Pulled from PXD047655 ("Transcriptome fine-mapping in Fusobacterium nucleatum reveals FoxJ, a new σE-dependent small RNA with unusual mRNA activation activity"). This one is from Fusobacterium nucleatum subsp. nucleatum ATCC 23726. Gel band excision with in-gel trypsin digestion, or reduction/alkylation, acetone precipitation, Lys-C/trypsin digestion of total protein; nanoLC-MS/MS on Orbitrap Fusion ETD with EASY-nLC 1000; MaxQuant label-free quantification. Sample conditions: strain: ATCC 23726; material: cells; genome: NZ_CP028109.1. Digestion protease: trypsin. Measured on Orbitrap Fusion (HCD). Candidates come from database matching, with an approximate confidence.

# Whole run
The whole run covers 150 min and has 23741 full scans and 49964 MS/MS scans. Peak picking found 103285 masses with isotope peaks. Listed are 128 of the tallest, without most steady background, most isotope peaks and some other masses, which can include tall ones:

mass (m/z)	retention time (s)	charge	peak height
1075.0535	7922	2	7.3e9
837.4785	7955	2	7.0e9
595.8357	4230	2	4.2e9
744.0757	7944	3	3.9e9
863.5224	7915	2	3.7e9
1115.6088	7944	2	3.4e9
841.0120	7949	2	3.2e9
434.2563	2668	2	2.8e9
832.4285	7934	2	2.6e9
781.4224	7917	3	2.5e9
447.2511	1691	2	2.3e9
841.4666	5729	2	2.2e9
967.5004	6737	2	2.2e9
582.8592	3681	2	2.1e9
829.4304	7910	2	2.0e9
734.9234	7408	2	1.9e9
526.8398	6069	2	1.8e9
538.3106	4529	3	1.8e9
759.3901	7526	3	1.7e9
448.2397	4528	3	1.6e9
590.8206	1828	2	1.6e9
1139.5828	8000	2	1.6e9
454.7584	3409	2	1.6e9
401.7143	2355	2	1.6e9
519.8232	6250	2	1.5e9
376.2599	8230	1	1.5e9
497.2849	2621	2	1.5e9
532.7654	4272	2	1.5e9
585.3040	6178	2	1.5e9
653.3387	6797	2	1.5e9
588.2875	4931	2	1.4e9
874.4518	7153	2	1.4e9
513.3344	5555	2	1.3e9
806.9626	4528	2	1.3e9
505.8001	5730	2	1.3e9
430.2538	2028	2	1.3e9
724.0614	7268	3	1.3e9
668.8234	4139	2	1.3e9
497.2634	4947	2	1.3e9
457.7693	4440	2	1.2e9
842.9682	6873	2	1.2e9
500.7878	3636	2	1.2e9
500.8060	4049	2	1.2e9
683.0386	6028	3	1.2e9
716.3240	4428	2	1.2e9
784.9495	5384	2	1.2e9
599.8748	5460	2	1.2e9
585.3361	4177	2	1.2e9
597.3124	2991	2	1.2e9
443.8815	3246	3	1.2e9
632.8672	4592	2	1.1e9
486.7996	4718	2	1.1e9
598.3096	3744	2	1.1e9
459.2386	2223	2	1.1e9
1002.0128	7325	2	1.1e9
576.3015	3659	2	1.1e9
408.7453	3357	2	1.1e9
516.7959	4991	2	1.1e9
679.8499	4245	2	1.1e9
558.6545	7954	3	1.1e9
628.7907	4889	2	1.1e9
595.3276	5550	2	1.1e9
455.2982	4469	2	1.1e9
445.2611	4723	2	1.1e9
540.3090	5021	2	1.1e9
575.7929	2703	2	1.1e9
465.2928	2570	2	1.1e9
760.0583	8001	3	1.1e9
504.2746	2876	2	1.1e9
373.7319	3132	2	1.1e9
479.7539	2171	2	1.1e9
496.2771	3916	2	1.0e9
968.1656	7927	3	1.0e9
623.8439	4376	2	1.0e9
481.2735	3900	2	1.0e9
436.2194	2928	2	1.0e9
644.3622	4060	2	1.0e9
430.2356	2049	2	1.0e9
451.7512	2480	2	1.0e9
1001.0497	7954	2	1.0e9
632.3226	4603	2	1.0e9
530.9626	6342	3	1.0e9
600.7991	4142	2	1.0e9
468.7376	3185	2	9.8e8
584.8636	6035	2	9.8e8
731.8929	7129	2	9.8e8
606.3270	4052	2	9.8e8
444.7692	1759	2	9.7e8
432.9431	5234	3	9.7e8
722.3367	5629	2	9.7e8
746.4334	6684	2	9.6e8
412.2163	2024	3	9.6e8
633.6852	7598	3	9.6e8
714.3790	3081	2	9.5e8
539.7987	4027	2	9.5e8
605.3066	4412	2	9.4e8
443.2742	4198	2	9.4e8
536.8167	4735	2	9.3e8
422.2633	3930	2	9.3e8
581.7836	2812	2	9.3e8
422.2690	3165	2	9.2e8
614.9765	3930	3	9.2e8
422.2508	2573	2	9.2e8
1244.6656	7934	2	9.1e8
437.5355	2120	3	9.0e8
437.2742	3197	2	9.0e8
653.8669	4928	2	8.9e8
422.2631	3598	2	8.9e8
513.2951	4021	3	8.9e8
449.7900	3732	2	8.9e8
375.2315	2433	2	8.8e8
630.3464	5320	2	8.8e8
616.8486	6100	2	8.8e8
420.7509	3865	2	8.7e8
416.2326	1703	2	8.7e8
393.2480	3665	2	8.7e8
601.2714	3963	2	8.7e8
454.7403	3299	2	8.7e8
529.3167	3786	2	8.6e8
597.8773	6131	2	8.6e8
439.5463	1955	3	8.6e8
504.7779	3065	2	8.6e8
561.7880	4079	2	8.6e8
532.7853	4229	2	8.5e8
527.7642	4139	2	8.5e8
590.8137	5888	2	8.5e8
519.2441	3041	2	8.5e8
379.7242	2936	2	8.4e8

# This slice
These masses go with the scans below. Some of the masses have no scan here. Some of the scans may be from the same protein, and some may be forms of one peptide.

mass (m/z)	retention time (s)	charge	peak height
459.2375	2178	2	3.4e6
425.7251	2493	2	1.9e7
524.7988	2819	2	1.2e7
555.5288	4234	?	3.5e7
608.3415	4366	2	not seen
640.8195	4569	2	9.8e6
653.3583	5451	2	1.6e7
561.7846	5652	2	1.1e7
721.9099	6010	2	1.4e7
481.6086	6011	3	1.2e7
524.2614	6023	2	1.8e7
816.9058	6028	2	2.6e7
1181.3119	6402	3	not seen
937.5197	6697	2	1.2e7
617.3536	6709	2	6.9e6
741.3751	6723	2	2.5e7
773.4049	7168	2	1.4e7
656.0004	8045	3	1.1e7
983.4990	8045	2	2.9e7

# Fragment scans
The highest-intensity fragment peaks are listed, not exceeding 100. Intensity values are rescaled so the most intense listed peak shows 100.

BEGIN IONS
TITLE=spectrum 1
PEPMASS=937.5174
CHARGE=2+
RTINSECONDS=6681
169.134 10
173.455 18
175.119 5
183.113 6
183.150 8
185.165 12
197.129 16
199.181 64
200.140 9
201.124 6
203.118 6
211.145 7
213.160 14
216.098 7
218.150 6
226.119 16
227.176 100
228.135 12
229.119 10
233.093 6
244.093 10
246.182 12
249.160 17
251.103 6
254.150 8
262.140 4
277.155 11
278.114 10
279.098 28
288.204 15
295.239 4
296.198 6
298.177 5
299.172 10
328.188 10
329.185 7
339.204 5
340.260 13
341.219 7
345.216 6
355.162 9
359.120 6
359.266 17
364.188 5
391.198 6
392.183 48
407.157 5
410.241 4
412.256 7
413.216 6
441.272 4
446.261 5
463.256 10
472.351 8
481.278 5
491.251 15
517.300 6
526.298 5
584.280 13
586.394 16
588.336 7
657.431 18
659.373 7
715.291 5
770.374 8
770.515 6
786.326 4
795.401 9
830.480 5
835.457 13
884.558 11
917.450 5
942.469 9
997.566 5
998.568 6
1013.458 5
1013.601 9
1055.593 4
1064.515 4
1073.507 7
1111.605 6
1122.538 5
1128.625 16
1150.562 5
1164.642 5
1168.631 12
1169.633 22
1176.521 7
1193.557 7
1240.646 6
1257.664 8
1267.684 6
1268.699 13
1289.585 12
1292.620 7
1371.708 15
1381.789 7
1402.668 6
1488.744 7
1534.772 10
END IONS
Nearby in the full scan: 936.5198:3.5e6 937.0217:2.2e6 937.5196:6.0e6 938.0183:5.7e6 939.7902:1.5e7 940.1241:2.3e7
Possible identities:
1) ILIYNEDENLANILVK [99%]
Source protein: Threonine/alanine tRNA ligase second additional domain protein (HMPREF0397_2077, D5RFU2)
Fragment matches:
| m/z | ion |
|---|---|
| 199.181 | a2 |
| 227.176 | b2 |
| 246.182 | y2 |
| 299.172 | int. NLA |
| 340.260 | b3 |
| 341.219 | int. NIL |
| 359.120 | int. NED |
| 359.266 | y3 |
| 391.198 | int. IYN |
| 407.157 | int. YNE |
| 412.256 | int. LANI |
| 413.216 | int. NLAN |
| 472.351 | y4 |
| 586.394 | y5 |
| 657.431 | y6 |
| 770.515 | y7 |
| 884.558 | y8 |
| 1013.601 | y9 |
| 1111.605 | y10-NH3 |
| 1128.625 | y10 |
| 1240.646 | y11-NH3 |
| 1257.664 | y11 |
| 1371.708 | y12 |
| 1534.772 | y13 |
Probably co-isolated: YDLVIVGGGPAGLAAAVEAK, 2+, precursor 936.02. Ions: y2 218.150, b2 279.098, b3 392.183, y4 446.261, b4 491.251, y5 517.300, y6 588.336, y7 659.373, y11 997.566, y14 1168.631

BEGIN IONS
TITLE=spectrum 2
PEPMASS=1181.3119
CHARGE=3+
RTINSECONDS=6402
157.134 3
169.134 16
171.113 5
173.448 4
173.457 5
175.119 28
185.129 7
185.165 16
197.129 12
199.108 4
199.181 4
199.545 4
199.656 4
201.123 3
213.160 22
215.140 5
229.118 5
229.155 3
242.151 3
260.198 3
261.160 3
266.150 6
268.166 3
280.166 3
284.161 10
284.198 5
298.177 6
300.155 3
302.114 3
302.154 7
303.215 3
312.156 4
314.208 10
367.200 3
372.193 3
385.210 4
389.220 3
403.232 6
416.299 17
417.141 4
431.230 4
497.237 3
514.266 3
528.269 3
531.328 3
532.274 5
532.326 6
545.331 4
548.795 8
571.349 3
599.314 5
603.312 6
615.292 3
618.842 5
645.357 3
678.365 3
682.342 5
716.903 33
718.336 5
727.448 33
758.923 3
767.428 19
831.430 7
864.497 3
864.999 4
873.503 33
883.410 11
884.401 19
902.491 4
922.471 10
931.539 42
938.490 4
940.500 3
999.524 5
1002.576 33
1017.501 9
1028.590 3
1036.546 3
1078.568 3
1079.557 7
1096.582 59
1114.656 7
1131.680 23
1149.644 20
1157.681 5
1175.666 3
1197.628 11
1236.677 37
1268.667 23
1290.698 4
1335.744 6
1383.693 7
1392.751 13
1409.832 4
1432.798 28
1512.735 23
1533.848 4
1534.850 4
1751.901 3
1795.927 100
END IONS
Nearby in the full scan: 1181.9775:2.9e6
Possible identities: unidentified

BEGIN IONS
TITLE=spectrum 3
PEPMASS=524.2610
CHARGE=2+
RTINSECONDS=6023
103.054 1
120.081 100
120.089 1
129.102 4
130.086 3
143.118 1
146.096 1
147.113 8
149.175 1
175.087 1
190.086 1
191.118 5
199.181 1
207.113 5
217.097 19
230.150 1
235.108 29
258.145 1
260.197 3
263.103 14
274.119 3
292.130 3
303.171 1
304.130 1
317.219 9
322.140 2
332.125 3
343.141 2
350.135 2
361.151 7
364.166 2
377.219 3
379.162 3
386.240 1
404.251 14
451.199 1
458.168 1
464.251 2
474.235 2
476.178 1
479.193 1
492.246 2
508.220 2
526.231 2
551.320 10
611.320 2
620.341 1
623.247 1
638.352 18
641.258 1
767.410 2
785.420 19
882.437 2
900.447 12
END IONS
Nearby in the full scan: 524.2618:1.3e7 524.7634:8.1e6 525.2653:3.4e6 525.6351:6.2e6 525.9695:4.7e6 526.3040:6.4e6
Possible identities:
1) FDFSFSGIK [99%]
Source protein: tRNA N6-adenosine threonylcarbamoyltransferase (tsaD, Q8RFX8)
Fragment matches:
| m/z | ion |
|---|---|
| 120.081 | imm F |
| 129.102 | y1-H2O |
| 130.086 | y1-NH3 |
| 147.113 | y1 |
| 235.108 | a2 |
| 258.145 | int. SGI |
| 260.197 | y2 |
| 263.103 | b2 |
| 274.119 | int. FSG-H2O |
| 292.130 | int. FSG |
| 304.130 | int. SFS-H2O |
| 317.219 | y3 |
| 322.140 | int. SFS |
| 332.125 | int. DFS-H2O |
| 350.135 | int. DFS |
| 379.162 | int. SFSG |
| 386.240 | y4-H2O |
| 404.251 | y4 |
| 479.193 | b4-H2O |
| 551.320 | y5 |
| 620.341 | y6-H2O |
| 638.352 | y6 |
| 767.410 | y7-H2O |
| 785.420 | y7 |
| 882.437 | y8-H2O |
| 900.447 | y8 |

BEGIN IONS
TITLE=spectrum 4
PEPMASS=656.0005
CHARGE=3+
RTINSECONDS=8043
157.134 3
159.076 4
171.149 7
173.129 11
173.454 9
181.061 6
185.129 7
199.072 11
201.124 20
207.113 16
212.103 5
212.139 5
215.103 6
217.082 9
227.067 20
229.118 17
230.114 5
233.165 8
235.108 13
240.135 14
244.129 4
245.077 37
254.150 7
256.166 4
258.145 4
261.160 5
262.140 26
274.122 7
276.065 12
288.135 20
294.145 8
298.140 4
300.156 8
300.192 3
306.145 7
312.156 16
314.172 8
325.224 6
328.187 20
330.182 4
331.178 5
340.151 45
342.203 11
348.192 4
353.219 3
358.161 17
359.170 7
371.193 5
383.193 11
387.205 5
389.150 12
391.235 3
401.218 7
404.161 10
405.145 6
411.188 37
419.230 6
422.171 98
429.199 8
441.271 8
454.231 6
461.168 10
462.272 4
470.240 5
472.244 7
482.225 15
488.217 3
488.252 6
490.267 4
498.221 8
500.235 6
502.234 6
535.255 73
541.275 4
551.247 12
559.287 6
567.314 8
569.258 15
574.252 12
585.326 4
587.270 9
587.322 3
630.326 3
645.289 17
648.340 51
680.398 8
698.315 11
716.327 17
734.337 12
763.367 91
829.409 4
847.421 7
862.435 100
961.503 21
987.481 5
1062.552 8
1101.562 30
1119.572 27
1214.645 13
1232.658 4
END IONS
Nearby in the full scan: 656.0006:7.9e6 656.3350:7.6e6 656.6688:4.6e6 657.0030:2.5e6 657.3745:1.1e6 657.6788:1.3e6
Possible identities:
1) EDLAASFLGTVVDILC[Carbamidomethyl]DK [99%]
Source protein: tRNA N6-adenosine threonylcarbamoyltransferase (tsaD, Q8RFX8)
Fragment matches:
| m/z | ion |
|---|---|
| 157.134 | int. LA-CO |
| 159.076 | int. AS |
| 173.129 | int. TV-CO |
| 185.129 | int. LA |
| 201.124 | int. TV |
| 207.113 | int. SF-CO |
| 212.103 | int. AAS-H2O |
| 215.103 | int. VD |
| 217.082 | a2 |
| 227.067 | b2-H2O |
| 229.118 | int. DL |
| 230.114 | int. AAS |
| 233.165 | int. FL-CO |
| 235.108 | int. SF |
| 240.135 | int. GTV-H2O |
| 244.129 | y2-H2O |
| 245.077 | b2 |
| 256.166 | int. LAA |
| 258.145 | int. GTV |
| 261.160 | int. FL |
| 262.140 | y2 |
| 274.122 | int. LC[Carbamidomethyl] |
| 276.065 | int. C[Carbamidomethyl]D |
| 288.135 | int. ASF-H2O |
| 300.156 | int. DLA |
| 300.192 | int. TVV |
| 306.145 | int. ASF |
| 314.172 | int. VVD |
| 328.187 | int. VDI |
| 330.182 | int. SFL-H2O |
| 340.151 | b3-H2O |
| 342.203 | int. DIL |
| 348.192 | int. SFL |
| 358.161 | b3 |
| 371.193 | int. DLAA |
| 387.205 | int. ILC[Carbamidomethyl] |
| 389.150 | int. LC[Carbamidomethyl]D |
| 404.161 | y3-H2O |
| 405.145 | y3-NH3 |
| 411.188 | b4-H2O |
| 419.230 | int. ASFL |
| 422.171 | y3 |
| 429.199 | b4 |
| 441.271 | int. VDIL |
| 472.244 | a5 |
| 482.225 | b5-H2O |
| 500.235 | b5 |
| 502.234 | int. DILC[Carbamidomethyl] |
| 535.255 | y4 |
| 569.258 | b6-H2O |
| 587.270 | b6 |
| 630.326 | y5-H2O |
| 648.340 | y5 |
| 716.327 | b7-H2O |
| 734.337 | b7 |
| 763.367 | y6 |
| 829.409 | b8-H2O |
| 847.421 | b8 |
| 862.435 | y7 |
| 961.503 | y8 |
| 987.481 | b10-H2O |
| 1062.552 | y9 |
| 1101.562 | y10-H2O |
| 1119.572 | y10 |
| 1214.645 | y11-H2O |
| 1232.658 | y11 |

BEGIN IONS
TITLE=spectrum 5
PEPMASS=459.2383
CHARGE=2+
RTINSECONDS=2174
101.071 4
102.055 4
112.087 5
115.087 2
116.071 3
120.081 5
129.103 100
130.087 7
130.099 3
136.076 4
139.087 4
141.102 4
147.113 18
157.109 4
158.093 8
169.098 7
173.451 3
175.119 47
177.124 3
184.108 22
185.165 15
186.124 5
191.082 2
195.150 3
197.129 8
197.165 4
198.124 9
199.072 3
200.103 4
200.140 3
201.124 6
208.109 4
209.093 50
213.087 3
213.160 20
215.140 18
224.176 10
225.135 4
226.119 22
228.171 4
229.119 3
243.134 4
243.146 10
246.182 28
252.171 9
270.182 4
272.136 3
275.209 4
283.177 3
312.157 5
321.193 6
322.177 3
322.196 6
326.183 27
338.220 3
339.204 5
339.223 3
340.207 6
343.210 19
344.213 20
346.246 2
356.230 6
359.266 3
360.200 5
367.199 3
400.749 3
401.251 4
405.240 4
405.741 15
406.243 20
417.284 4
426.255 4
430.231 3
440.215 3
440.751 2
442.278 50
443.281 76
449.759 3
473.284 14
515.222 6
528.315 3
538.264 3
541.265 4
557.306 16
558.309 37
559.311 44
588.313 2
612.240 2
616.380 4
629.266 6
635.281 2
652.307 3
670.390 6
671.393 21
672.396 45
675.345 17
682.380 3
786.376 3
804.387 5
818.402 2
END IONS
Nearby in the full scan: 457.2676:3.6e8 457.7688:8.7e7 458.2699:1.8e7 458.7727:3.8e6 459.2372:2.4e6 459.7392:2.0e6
Possible identities:
1) LESDIANR [90%]
Source protein: DNA primase (dnaG, D5RBS5)
Fragment matches:
| m/z | ion |
|---|---|
| 102.055 | imm E |
| 112.087 | imm R-NH3 |
| 157.109 | y1-H2O |
| 158.093 | y1-NH3 |
| 175.119 | y1 |
| 215.140 | a2 |
| 243.134 | b2 |
| 272.136 | y2-NH3 |
| 312.157 | b3-H2O |
| 360.200 | y3 |
| 473.284 | y4 |
| 588.313 | y5 |
| 675.345 | y6 |
| 786.376 | y7-H2O |
| 804.387 | y7 |
Probably co-isolated: RNEDNPNFTDR, 3+, precursor 459.88. Ions: b4 515.222, y4 538.264, b5 629.266, y5 652.307

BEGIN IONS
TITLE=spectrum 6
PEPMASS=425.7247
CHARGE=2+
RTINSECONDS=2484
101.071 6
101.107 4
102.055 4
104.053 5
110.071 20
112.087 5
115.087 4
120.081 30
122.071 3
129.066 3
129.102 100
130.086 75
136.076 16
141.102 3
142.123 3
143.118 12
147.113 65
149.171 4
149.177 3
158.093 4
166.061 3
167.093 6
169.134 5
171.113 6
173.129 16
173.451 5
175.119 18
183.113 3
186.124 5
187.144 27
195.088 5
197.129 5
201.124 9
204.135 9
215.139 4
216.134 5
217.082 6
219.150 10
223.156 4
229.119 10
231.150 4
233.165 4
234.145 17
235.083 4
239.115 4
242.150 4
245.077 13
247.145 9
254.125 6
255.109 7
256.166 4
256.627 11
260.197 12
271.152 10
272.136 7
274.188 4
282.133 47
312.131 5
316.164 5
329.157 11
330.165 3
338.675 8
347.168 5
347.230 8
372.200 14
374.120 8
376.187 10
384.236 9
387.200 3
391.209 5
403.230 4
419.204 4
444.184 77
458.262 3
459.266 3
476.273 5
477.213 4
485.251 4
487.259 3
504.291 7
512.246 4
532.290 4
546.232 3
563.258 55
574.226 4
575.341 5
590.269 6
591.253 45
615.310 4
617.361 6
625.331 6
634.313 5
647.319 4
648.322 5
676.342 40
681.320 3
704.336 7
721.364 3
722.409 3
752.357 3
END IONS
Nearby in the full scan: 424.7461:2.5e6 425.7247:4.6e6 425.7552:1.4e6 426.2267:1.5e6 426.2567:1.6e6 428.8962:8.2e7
Possible identities:
1) GDRDFLK [90%]
Source protein: tRNA N6-adenosine threonylcarbamoyltransferase (tsaD, Q8RFX8)
Fragment matches:
| m/z | ion |
|---|---|
| 101.107 | imm K |
| 112.087 | imm R-NH3 |
| 120.081 | imm F |
| 129.102 | y1-H2O |
| 130.086 | y1-NH3 |
| 147.113 | y1 |
| 260.197 | y2 |
| 312.131 | b3-NH3 |
| 329.157 | b3 |
| 376.187 | int. DFL |
| 419.204 | int. RDF |
| 444.184 | b4 |
| 532.290 | int. RDFL |
| 563.258 | a5 |
| 574.226 | b5-NH3 |
| 591.253 | b5 |
| 676.342 | a6 |
| 704.336 | b6 |
Probably co-isolated: KFVEISK, 2+, precursor 425.76. Ions: y2 234.145, y3 347.230, y4 476.273, y5 575.341, y6 722.409

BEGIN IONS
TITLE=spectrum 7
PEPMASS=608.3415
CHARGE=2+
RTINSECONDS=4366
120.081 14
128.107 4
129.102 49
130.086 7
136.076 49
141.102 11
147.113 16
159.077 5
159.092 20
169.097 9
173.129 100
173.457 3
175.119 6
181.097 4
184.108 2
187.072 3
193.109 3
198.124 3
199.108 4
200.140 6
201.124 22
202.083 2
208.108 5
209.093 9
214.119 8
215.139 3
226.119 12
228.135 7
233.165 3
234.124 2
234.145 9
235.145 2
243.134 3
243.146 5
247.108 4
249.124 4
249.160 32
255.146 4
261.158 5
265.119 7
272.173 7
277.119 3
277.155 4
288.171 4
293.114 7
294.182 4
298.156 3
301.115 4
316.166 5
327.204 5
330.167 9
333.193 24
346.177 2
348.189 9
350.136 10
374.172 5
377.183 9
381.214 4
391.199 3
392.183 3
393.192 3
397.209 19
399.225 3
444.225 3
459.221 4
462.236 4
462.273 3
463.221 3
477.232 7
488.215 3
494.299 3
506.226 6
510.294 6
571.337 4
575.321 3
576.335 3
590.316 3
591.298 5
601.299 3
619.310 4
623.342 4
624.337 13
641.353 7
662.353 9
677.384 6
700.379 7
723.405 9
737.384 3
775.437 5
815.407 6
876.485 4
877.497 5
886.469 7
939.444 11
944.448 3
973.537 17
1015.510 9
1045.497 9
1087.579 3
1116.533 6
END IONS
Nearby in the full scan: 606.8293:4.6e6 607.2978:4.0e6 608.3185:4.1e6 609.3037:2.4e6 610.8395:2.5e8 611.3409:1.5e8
Possible identities:
1) KNPTISLEWK [99%]
Source protein: RNA-binding protein, YhbY family (HMPREF0397_1142, D5RD57)
Fragment matches:
| m/z | ion |
|---|---|
| 129.102 | y1-H2O |
| 130.086 | y1-NH3 |
| 147.113 | y1 |
| 159.092 | imm W |
| 226.119 | b2-NH3 |
| 243.146 | b2 |
| 316.166 | y2-NH3 |
| 333.193 | y2 |
| 444.225 | y3-H2O |
| 462.236 | y3 |
| 575.321 | y4 |
| 624.337 | b6-NH3 |
| 662.353 | y5 |
| 775.437 | y6 |
| 876.485 | y7 |
| 973.537 | y8 |
| 1087.579 | y9 |

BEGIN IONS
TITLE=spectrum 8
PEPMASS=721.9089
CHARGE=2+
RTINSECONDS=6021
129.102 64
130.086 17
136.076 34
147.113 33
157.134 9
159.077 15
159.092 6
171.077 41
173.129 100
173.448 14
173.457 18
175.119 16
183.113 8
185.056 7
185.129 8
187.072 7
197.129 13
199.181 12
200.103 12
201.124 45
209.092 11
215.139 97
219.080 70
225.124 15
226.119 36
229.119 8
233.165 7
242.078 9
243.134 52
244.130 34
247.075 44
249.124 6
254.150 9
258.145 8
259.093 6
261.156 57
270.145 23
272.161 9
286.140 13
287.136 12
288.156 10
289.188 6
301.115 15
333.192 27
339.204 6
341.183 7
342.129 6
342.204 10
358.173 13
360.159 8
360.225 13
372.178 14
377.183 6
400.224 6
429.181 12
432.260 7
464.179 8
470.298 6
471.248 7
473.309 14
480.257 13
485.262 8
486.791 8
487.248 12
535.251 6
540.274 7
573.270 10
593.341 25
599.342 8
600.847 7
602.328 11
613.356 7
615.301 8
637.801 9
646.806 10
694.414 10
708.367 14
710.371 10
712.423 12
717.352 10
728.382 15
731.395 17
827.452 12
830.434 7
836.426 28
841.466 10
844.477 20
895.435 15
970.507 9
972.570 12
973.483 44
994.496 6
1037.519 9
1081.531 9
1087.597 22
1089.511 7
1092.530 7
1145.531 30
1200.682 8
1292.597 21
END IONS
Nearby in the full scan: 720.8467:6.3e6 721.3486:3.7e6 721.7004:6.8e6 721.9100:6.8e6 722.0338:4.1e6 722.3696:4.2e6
Possible identities:
1) EIIDKLEELVNK [99%]
Source protein: Threonine/alanine tRNA ligase second additional domain protein (HMPREF0397_2077, D5RFU2)
Fragment matches:
| m/z | ion |
|---|---|
| 129.102 | y1-H2O |
| 130.086 | y1-NH3 |
| 147.113 | y1 |
| 215.139 | a2 |
| 225.124 | b2-H2O |
| 243.134 | b2 |
| 244.130 | y2-NH3 |
| 261.156 | y2 |
| 342.204 | int. IID |
| 360.225 | y3 |
| 372.178 | int. LEE |
| 470.298 | int. IIDK |
| 471.248 | b4 |
| 473.309 | y4 |
| 485.262 | int. LEEL |
| 486.791 | y8^2+ |
| 599.342 | b5 |
| 600.847 | y10^2+ |
| 694.414 | b6-H2O |
| 712.423 | b6 |
| 731.395 | y6 |
| 827.452 | y7-NH3 |
| 841.466 | b7 |
| 844.477 | y7 |
| 970.507 | b8 |
| 972.570 | y8 |
| 1087.597 | y9 |
| 1200.682 | y10 |
Probably co-isolated: SLSAQALSIFGDHQDIYAAR, 3+, precursor 721.70. Ions: y1 175.119, b2 201.124, b3 288.156, y4 480.257, b5 487.248, y5 593.341, y6 708.367, y7 836.426, y8 973.483, y10 1145.531, y11 1292.597

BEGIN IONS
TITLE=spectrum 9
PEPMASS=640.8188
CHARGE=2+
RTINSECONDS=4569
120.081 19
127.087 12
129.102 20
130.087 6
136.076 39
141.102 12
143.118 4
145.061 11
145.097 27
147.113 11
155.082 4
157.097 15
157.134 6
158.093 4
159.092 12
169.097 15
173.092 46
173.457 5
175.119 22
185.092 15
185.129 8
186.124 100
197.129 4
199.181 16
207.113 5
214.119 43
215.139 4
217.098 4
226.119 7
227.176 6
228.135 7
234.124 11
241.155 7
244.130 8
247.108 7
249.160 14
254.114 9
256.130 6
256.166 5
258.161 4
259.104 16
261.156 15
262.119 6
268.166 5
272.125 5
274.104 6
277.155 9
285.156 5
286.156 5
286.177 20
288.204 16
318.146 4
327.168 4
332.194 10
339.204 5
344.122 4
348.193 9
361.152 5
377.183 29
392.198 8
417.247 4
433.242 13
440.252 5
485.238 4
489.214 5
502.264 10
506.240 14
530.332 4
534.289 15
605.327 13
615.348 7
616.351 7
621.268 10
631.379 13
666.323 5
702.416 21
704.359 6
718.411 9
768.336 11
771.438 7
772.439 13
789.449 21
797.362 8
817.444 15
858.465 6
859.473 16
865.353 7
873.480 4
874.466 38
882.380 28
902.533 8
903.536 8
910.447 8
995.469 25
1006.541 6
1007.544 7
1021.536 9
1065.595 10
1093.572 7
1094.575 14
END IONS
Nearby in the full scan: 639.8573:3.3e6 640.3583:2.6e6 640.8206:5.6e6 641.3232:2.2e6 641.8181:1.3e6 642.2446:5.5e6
Possible identities:
1) TAIINFDNNMK [95%]
Source protein: tRNA N6-adenosine threonylcarbamoyltransferase (tsaD, Q8RFX8)
Fragment matches:
| m/z | ion |
|---|---|
| 120.081 | imm F |
| 129.102 | y1-H2O |
| 130.087 | y1-NH3 |
| 145.097 | a2 |
| 147.113 | y1 |
| 155.082 | b2-H2O |
| 173.092 | b2 |
| 268.166 | b3-H2O |
| 286.177 | b3 |
| 344.122 | int. DNN |
| 392.198 | y3 |
| 489.214 | y4-NH3 |
| 506.240 | y4 |
| 621.268 | y5 |
| 768.336 | y6 |
| 865.353 | y7-NH3 |
| 882.380 | y7 |
| 995.469 | y8 |
Probably co-isolated: NVYIALATTANK, 2+, precursor 639.86. Ions: b2 214.119, y2 261.156, y3 332.194, b3 377.183, y4 433.242, y5 534.289, y6 605.327, y7 718.411, y8 789.449, y9 902.533, y10 1065.595

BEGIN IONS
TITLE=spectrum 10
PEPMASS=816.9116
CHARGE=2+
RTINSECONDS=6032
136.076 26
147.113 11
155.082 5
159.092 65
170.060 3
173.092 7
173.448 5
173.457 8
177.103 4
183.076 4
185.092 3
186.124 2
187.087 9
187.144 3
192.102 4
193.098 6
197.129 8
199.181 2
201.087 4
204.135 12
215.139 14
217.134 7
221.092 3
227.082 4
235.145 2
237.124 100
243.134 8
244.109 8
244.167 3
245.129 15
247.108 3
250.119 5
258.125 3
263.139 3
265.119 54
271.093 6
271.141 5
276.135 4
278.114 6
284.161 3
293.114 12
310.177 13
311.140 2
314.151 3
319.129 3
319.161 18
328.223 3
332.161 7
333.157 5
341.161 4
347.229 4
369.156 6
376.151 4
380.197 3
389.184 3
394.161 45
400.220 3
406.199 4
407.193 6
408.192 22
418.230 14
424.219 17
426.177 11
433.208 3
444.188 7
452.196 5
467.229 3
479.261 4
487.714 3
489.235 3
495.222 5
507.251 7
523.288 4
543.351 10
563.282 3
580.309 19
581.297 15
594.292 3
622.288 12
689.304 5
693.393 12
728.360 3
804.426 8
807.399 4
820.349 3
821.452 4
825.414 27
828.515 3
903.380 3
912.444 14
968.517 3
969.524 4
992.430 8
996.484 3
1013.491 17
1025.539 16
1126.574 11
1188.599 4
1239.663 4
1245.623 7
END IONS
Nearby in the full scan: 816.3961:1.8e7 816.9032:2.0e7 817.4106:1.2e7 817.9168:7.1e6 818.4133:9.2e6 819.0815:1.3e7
Possible identities:
1) TYEILTSPFYVDGK [99%]
Source protein: Threonine/alanine tRNA ligase second additional domain protein (HMPREF0397_2077, D5RFU2)
Fragment matches:
| m/z | ion |
|---|---|
| 136.076 | imm Y |
| 147.113 | y1 |
| 185.092 | int. SP |
| 186.124 | y2-H2O |
| 187.144 | int. LT-CO |
| 197.129 | int. LT-H2O |
| 204.135 | y2 |
| 215.139 | int. LT |
| 217.134 | int. PF-CO |
| 235.145 | int. YV-CO |
| 237.124 | a2 |
| 243.134 | int. EI |
| 245.129 | int. PF |
| 247.108 | b2-H2O |
| 263.139 | int. YV |
| 265.119 | b2 |
| 293.114 | int. YE |
| 311.140 | int. FY |
| 314.151 | int. SPF-H2O |
| 319.161 | y3 |
| 328.223 | int. ILT |
| 332.161 | int. SPF |
| 376.151 | b3-H2O |
| 394.161 | b3 |
| 400.220 | y4-H2O |
| 406.199 | int. YEI |
| 408.192 | int. PFY |
| 418.230 | y4 |
| 433.208 | int. TSPF |
| 489.235 | b4-H2O |
| 495.222 | int. SPFY |
| 507.251 | b4 |
| 563.282 | y5-H2O |
| 581.297 | y5 |
| 622.288 | int. PFYVD |
| 728.360 | y6 |
| 807.399 | y7-H2O |
| 825.414 | y7 |
| 912.444 | y8 |
| 1013.491 | y9 |
| 1126.574 | y10 |
| 1239.663 | y11 |
Probably co-isolated: EAWGYGFQLGVNYK, 2+, precursor 816.40. Ions: b2 201.087, y2 310.177, y3 424.219, b4 444.188, y4 523.288, y5 580.309, y6 693.393, y7 821.452, y8 968.517, y9 1025.539, y10 1188.599, y11 1245.623

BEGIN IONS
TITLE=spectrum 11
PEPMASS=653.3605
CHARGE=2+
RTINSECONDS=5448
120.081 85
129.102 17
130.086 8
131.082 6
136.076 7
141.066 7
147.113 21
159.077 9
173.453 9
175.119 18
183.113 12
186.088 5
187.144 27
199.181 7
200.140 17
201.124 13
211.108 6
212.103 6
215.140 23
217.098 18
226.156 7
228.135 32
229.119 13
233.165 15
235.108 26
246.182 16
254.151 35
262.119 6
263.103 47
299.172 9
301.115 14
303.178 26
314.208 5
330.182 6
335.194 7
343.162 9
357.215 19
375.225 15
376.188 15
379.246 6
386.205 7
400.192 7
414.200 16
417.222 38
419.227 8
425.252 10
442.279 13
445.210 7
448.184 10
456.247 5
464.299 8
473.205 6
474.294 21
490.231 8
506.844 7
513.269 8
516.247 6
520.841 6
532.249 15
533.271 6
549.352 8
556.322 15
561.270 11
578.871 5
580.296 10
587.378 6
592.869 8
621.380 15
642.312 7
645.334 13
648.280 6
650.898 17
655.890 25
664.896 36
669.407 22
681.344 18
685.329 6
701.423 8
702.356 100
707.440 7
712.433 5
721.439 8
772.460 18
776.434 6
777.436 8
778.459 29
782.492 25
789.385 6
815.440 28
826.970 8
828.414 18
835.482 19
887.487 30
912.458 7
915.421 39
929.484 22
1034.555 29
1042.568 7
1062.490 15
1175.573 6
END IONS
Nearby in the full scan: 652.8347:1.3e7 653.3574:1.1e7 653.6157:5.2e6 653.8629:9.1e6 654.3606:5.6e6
Possible identities:
1) GTIFDANIVEVK [90%]
Source protein: Threonine/alanine tRNA ligase second additional domain protein (HMPREF0397_2077, D5RFU2)
Fragment matches:
| m/z | ion |
|---|---|
| 120.081 | imm F |
| 129.102 | y1-H2O |
| 130.086 | y1-NH3 |
| 131.082 | a2 |
| 141.066 | b2-H2O |
| 147.113 | y1 |
| 159.077 | b2 |
| 246.182 | y2 |
| 254.151 | b3-H2O |
| 299.172 | int. ANI |
| 301.115 | int. DAN |
| 357.215 | y3-H2O |
| 375.225 | y3 |
| 376.188 | int. IFD |
| 414.200 | int. DANI |
| 419.227 | b4 |
| 448.184 | int. FDAN |
| 456.247 | int. NIVE |
| 474.294 | y4 |
| 516.247 | b5-H2O |
| 587.378 | y5 |
| 701.423 | y6 |
| 772.460 | y7 |
| 887.487 | y8 |
| 1034.555 | y9 |

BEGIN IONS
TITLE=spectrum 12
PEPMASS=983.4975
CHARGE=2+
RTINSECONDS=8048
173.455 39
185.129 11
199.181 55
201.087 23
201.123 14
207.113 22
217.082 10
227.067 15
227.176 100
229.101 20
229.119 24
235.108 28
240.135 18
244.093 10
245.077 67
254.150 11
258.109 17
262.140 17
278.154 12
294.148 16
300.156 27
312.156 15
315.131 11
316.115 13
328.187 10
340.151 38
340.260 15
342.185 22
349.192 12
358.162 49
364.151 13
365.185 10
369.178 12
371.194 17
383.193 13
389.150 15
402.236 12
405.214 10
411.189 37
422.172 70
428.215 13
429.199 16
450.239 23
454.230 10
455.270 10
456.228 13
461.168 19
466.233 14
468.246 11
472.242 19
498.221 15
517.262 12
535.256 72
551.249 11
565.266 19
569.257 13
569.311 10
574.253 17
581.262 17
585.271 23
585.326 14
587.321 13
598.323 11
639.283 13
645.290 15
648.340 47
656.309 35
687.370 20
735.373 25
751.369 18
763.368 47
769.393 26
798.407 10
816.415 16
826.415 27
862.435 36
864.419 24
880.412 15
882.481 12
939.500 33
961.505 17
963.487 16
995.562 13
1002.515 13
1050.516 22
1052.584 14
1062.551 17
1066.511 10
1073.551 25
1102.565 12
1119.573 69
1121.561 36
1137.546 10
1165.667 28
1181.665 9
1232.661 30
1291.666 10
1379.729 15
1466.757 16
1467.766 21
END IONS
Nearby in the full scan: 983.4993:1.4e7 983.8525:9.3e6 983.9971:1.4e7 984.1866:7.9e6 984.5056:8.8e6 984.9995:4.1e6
The same neutral mass as scan 4, in a different charge state and at about the same time. Recurring here: that scan's y4, y5, y6, y7, y8, y9, y10 and y11.
Possible identities:
1) EDLAASFLGTVVDILC[Carbamidomethyl]DK [99%]
Source protein: tRNA N6-adenosine threonylcarbamoyltransferase (tsaD, Q8RFX8)
Fragment matches:
| m/z | ion |
|---|---|
| 217.082 | a2 |
| 227.067 | b2-H2O |
| 245.077 | b2 |
| 262.140 | y2 |
| 300.156 | int. DLA |
| 328.187 | int. VDI |
| 340.151 | b3-H2O |
| 358.162 | b3 |
| 371.194 | int. DLAA |
| 389.150 | int. LC[Carbamidomethyl]D |
| 405.214 | int. SFLG |
| 411.189 | b4-H2O |
| 422.172 | y3 |
| 429.199 | b4 |
| 535.256 | y4 |
| 569.257 | b6-H2O |
| 648.340 | y5 |
| 763.368 | y6 |
| 862.435 | y7 |
| 961.505 | y8 |
| 1062.551 | y9 |
| 1119.573 | y10 |
| 1232.661 | y11 |
| 1379.729 | y12 |
| 1466.757 | y13 |
| 1467.766 | y13 13C |
Probably co-isolated: ILIPMINEAIGIYAEGIASVEGIDTAM[Oxidation]K, 3+, precursor 983.52. Ions: b2 227.176, y2 294.148, b3 340.260, y3 365.185, y4 466.233, y5 581.262, y7 751.369, y8 880.412, b9 995.562, y10 1066.511, y11 1137.546, b11 1165.667

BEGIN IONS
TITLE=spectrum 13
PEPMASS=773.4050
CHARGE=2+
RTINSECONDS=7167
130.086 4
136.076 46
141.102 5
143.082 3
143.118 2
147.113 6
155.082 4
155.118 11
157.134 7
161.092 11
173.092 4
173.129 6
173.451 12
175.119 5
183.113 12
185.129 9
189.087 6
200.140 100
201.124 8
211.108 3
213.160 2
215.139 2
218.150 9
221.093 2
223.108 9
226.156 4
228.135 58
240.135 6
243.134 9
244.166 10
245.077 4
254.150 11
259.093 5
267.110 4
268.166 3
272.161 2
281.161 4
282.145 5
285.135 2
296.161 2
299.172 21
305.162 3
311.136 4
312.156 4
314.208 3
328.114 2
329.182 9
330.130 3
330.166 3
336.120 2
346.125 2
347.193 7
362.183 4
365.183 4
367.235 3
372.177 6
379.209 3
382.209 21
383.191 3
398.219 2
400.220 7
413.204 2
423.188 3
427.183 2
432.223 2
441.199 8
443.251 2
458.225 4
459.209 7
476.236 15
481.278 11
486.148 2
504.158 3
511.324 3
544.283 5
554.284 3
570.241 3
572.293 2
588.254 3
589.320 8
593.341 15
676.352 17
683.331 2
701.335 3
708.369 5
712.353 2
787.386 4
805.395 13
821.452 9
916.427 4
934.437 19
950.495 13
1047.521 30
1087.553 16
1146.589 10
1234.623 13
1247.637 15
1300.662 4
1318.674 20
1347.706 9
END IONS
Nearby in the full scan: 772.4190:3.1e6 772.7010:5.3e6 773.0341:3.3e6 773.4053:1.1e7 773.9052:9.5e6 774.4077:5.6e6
Possible identities:
1) NIATVLEESLEEAK [99%]
Source protein: tRNA N6-adenosine threonylcarbamoyltransferase (tsaD, Q8RFX8)
Fragment matches:
| m/z | ion |
|---|---|
| 130.086 | y1-NH3 |
| 147.113 | y1 |
| 155.082 | int. AT-H2O |
| 157.134 | int. IA-CO |
| 173.092 | int. AT |
| 185.129 | int. IA |
| 200.140 | a2 |
| 201.124 | y2-NH3 |
| 211.108 | b2-NH3 |
| 213.160 | int. VL |
| 215.139 | int. LE-CO |
| 218.150 | y2 |
| 228.135 | b2 |
| 243.134 | int. LE |
| 254.150 | int. ATV-H2O |
| 259.093 | int. EE |
| 272.161 | int. ATV |
| 281.161 | b3-H2O |
| 282.145 | b3-NH3 |
| 299.172 | b3 |
| 314.208 | int. TVL |
| 328.114 | int. EES-H2O |
| 329.182 | y3-H2O |
| 330.130 | int. EEA |
| 330.166 | y3-NH3 |
| 346.125 | int. EES |
| 347.193 | y3 |
| 372.177 | int. LEE |
| 382.209 | b4-H2O |
| 383.191 | b4-NH3 |
| 400.220 | b4 |
| 443.251 | int. TVLE |
| 458.225 | y4-H2O |
| 459.209 | y4-NH3 |
| 476.236 | y4 |
| 481.278 | b5-H2O |
| 572.293 | y5-NH3 |
| 589.320 | y5 |
| 676.352 | y6 |
| 787.386 | y7-H2O |
| 805.395 | y7 |
| 916.427 | y8-H2O |
| 934.437 | y8 |
| 1047.521 | y9 |
| 1146.589 | y10 |
| 1247.637 | y11 |
| 1300.662 | y12-H2O |
| 1318.674 | y12 |

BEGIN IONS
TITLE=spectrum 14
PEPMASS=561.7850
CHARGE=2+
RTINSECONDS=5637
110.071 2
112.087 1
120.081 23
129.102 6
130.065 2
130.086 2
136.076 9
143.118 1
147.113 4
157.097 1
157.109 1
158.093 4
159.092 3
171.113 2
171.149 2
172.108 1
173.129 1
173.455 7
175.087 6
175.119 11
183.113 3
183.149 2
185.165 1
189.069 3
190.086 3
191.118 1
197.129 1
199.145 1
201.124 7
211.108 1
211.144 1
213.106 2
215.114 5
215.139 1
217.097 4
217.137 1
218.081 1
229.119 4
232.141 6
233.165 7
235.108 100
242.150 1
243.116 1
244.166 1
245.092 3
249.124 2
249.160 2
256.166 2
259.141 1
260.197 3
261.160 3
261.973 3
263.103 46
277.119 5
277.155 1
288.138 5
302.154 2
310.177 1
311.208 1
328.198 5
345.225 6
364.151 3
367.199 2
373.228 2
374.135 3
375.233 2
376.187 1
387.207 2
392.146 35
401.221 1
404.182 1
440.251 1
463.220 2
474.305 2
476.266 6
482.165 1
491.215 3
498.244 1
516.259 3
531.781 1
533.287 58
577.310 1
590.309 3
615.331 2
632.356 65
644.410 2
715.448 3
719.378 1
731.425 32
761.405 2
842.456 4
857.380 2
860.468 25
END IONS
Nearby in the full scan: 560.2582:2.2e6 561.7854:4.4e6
Possible identities:
1) DFEVVGMIGR [99%]
Source protein: RNA-binding protein, YhbY family (HMPREF0397_1142, D5RD57)
Fragment matches:
| m/z | ion |
|---|---|
| 112.087 | imm R-NH3 |
| 120.081 | imm F |
| 129.102 | int. VG-CO |
| 143.118 | int. IG-CO |
| 157.097 | int. VG |
| 157.109 | y1-H2O |
| 158.093 | y1-NH3 |
| 171.113 | int. IG |
| 171.149 | int. VV-CO |
| 175.119 | y1 |
| 189.069 | int. GM |
| 199.145 | int. VV |
| 201.124 | int. EV-CO |
| 211.108 | int. EV-H2O |
| 215.114 | y2-NH3 |
| 229.119 | int. EV |
| 232.141 | y2 |
| 235.108 | a2 |
| 245.092 | b2-H2O |
| 249.124 | int. FE-CO |
| 256.166 | int. VVG |
| 263.103 | b2 |
| 277.119 | int. FE |
| 288.138 | int. VGM |
| 302.154 | int. GMI |
| 328.198 | y3-NH3 |
| 345.225 | y3 |
| 364.151 | a3 |
| 374.135 | b3-H2O |
| 376.187 | int. FEV |
| 387.207 | int. VVGM |
| 392.146 | b3 |
| 401.221 | int. VGMI |
| 463.220 | a4 |
| 476.266 | y4 |
| 491.215 | b4 |
| 516.259 | y5-NH3 |
| 533.287 | y5 |
| 615.331 | y6-NH3 |
| 632.356 | y6 |
| 731.425 | y7 |
| 842.456 | y8-H2O |
| 860.468 | y8 |

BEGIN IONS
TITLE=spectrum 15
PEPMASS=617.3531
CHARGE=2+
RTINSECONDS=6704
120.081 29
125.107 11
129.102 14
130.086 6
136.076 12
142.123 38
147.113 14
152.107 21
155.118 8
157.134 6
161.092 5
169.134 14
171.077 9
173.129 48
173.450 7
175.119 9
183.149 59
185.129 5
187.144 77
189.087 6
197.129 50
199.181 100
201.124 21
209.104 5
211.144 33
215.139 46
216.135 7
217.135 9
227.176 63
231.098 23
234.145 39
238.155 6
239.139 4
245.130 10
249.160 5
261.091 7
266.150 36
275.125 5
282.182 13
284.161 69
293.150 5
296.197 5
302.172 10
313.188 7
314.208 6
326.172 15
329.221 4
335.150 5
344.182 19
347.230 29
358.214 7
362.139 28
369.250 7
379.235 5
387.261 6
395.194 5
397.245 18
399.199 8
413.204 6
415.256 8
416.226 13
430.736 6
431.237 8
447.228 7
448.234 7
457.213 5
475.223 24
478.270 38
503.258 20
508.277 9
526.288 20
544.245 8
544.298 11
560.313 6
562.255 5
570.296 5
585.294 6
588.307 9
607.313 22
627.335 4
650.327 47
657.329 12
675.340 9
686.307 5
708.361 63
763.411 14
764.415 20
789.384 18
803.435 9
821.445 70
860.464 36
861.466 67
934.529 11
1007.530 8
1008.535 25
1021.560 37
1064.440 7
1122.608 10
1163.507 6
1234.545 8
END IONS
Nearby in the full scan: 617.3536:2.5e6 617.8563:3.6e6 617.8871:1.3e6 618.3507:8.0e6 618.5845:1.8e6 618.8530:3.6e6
Possible identities:
1) IIFPIFSPSGR [99%]
Source protein: DNA primase (dnaG, D5RBS5)
Fragment matches:
| m/z | ion |
|---|---|
| 120.081 | imm F |
| 175.119 | y1 |
| 199.181 | a2 |
| 227.176 | b2 |
| 399.199 | y4-NH3 |
| 416.226 | y4 |
| 430.736 | y8^2+ |
| 503.258 | y5 |
| 650.327 | y6 |
| 763.411 | y7 |
| 860.464 | y8 |
| 1007.530 | y9 |
Probably co-isolated: LTSILTEMLSK, 2+, precursor 618.35. Ions: y1 147.113, b2 215.139, y2 234.145, b3 302.172, y3 347.230, b4 415.256, y4 478.270, y5 607.313, y6 708.361, y7 821.445, y8 934.529, y9 1021.560, y10 1122.608

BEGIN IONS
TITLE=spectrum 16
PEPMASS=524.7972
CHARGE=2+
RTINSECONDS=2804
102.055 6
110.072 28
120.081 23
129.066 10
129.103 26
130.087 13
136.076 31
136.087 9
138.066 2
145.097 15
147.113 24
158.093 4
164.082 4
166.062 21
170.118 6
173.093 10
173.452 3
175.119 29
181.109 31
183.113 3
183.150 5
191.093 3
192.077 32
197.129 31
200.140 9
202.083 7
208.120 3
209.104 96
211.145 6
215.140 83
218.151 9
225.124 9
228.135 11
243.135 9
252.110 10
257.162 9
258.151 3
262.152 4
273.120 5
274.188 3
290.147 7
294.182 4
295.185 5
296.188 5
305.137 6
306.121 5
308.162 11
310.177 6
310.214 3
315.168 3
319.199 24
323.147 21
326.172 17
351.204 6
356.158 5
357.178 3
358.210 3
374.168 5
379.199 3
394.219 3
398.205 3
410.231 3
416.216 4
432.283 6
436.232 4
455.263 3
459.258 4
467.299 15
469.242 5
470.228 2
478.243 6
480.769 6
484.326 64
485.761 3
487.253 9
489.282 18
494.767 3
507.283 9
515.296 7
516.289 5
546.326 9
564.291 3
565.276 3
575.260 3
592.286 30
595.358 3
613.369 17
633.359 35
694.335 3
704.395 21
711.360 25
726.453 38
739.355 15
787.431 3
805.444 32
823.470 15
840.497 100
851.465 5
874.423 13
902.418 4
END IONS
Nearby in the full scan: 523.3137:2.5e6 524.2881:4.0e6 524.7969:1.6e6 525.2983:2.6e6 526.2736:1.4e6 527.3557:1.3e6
Possible identities:
1) AHNLEPIVR [99%]
Source protein: RNA-binding protein, YhbY family (HMPREF0397_1142, D5RD57)
Fragment matches:
| m/z | ion |
|---|---|
| 102.055 | imm E |
| 110.072 | imm H |
| 158.093 | y1-NH3 |
| 175.119 | y1 |
| 181.109 | a2 |
| 191.093 | b2-H2O |
| 209.104 | b2 |
| 257.162 | y2-NH3 |
| 274.188 | y2 |
| 305.137 | b3-H2O |
| 306.121 | b3-NH3 |
| 310.214 | int. PIV |
| 323.147 | b3 |
| 357.178 | int. NLE |
| 436.232 | b4 |
| 467.299 | y4-NH3 |
| 480.769 | y8-NH3^2+ |
| 484.326 | y4 |
| 489.282 | y8^2+ |
| 516.289 | prec-NH3^2+ |
| 565.276 | b5 |
| 595.358 | y5-H2O |
| 613.369 | y5 |
| 726.453 | y6 |
| 823.470 | y7-NH3 |
| 840.497 | y7 |
Probably co-isolated: EITASNITAK, 2+, precursor 524.29. Ions: y1 147.113, y2 218.151, b2 243.135, y3 319.199, y4 432.283, y5 546.326, y6 633.359, y7 704.395, y8 805.444

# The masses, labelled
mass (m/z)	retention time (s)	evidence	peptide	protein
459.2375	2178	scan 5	LESDIANR	dnaG
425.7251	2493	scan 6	GDRDFLK	tsaD
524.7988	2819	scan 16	AHNLEPIVR	RNA-binding protein, YhbY family (D5RD57)
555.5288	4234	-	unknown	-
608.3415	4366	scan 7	KNPTISLEWK	RNA-binding protein, YhbY family (D5RD57)
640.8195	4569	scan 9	TAIINFDNNMK	tsaD
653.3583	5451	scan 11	GTIFDANIVEVK	Threonine/alanine tRNA ligase second additional domain protein (D5RFU2)
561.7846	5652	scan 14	DFEVVGMIGR	RNA-binding protein, YhbY family (D5RD57)
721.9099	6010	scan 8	EIIDKLEELVNK	Threonine/alanine tRNA ligase second additional domain protein (D5RFU2)
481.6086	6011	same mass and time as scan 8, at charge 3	EIIDKLEELVNK	Threonine/alanine tRNA ligase second additional domain protein (D5RFU2)
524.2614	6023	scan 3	FDFSFSGIK	tsaD
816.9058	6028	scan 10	TYEILTSPFYVDGK	Threonine/alanine tRNA ligase second additional domain protein (D5RFU2)
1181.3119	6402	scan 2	unknown	-
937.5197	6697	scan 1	ILIYNEDENLANILVK	Threonine/alanine tRNA ligase second additional domain protein (D5RFU2)
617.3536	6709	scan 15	IIFPIFSPSGR	dnaG
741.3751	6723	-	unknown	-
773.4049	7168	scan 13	NIATVLEESLEEAK	tsaD
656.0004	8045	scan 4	EDLAASFLGTVVDILC[Carbamidomethyl]DK	tsaD
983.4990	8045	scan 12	EDLAASFLGTVVDILC[Carbamidomethyl]DK	tsaD

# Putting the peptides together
- Scans 1, 8, 10 and 11: 4 peptides of Threonine/alanine tRNA ligase second additional domain protein (HMPREF0397_2077, D5RFU2). These scans cover residues 15-28, 36-47, 118-129 and 285-300 of its 373 residues.
- Scans 3, 4, 6, 9, 12 and 13: 5 peptides of tRNA N6-adenosine threonylcarbamoyltransferase (tsaD, Q8RFX8). These scans cover residues 54-67, 189-195, 204-223 and 232-249 of its 341 residues.
- Scans 5 and 15: 2 peptides of DNA primase (dnaG, D5RBS5). These scans cover residues 198-208 and 478-485 of its 603 residues.
- Scans 7, 14 and 16: 3 peptides of RNA-binding protein, YhbY family (HMPREF0397_1142, D5RD57). These scans cover residues 13-21, 69-78 and 88-97 of its 99 residues.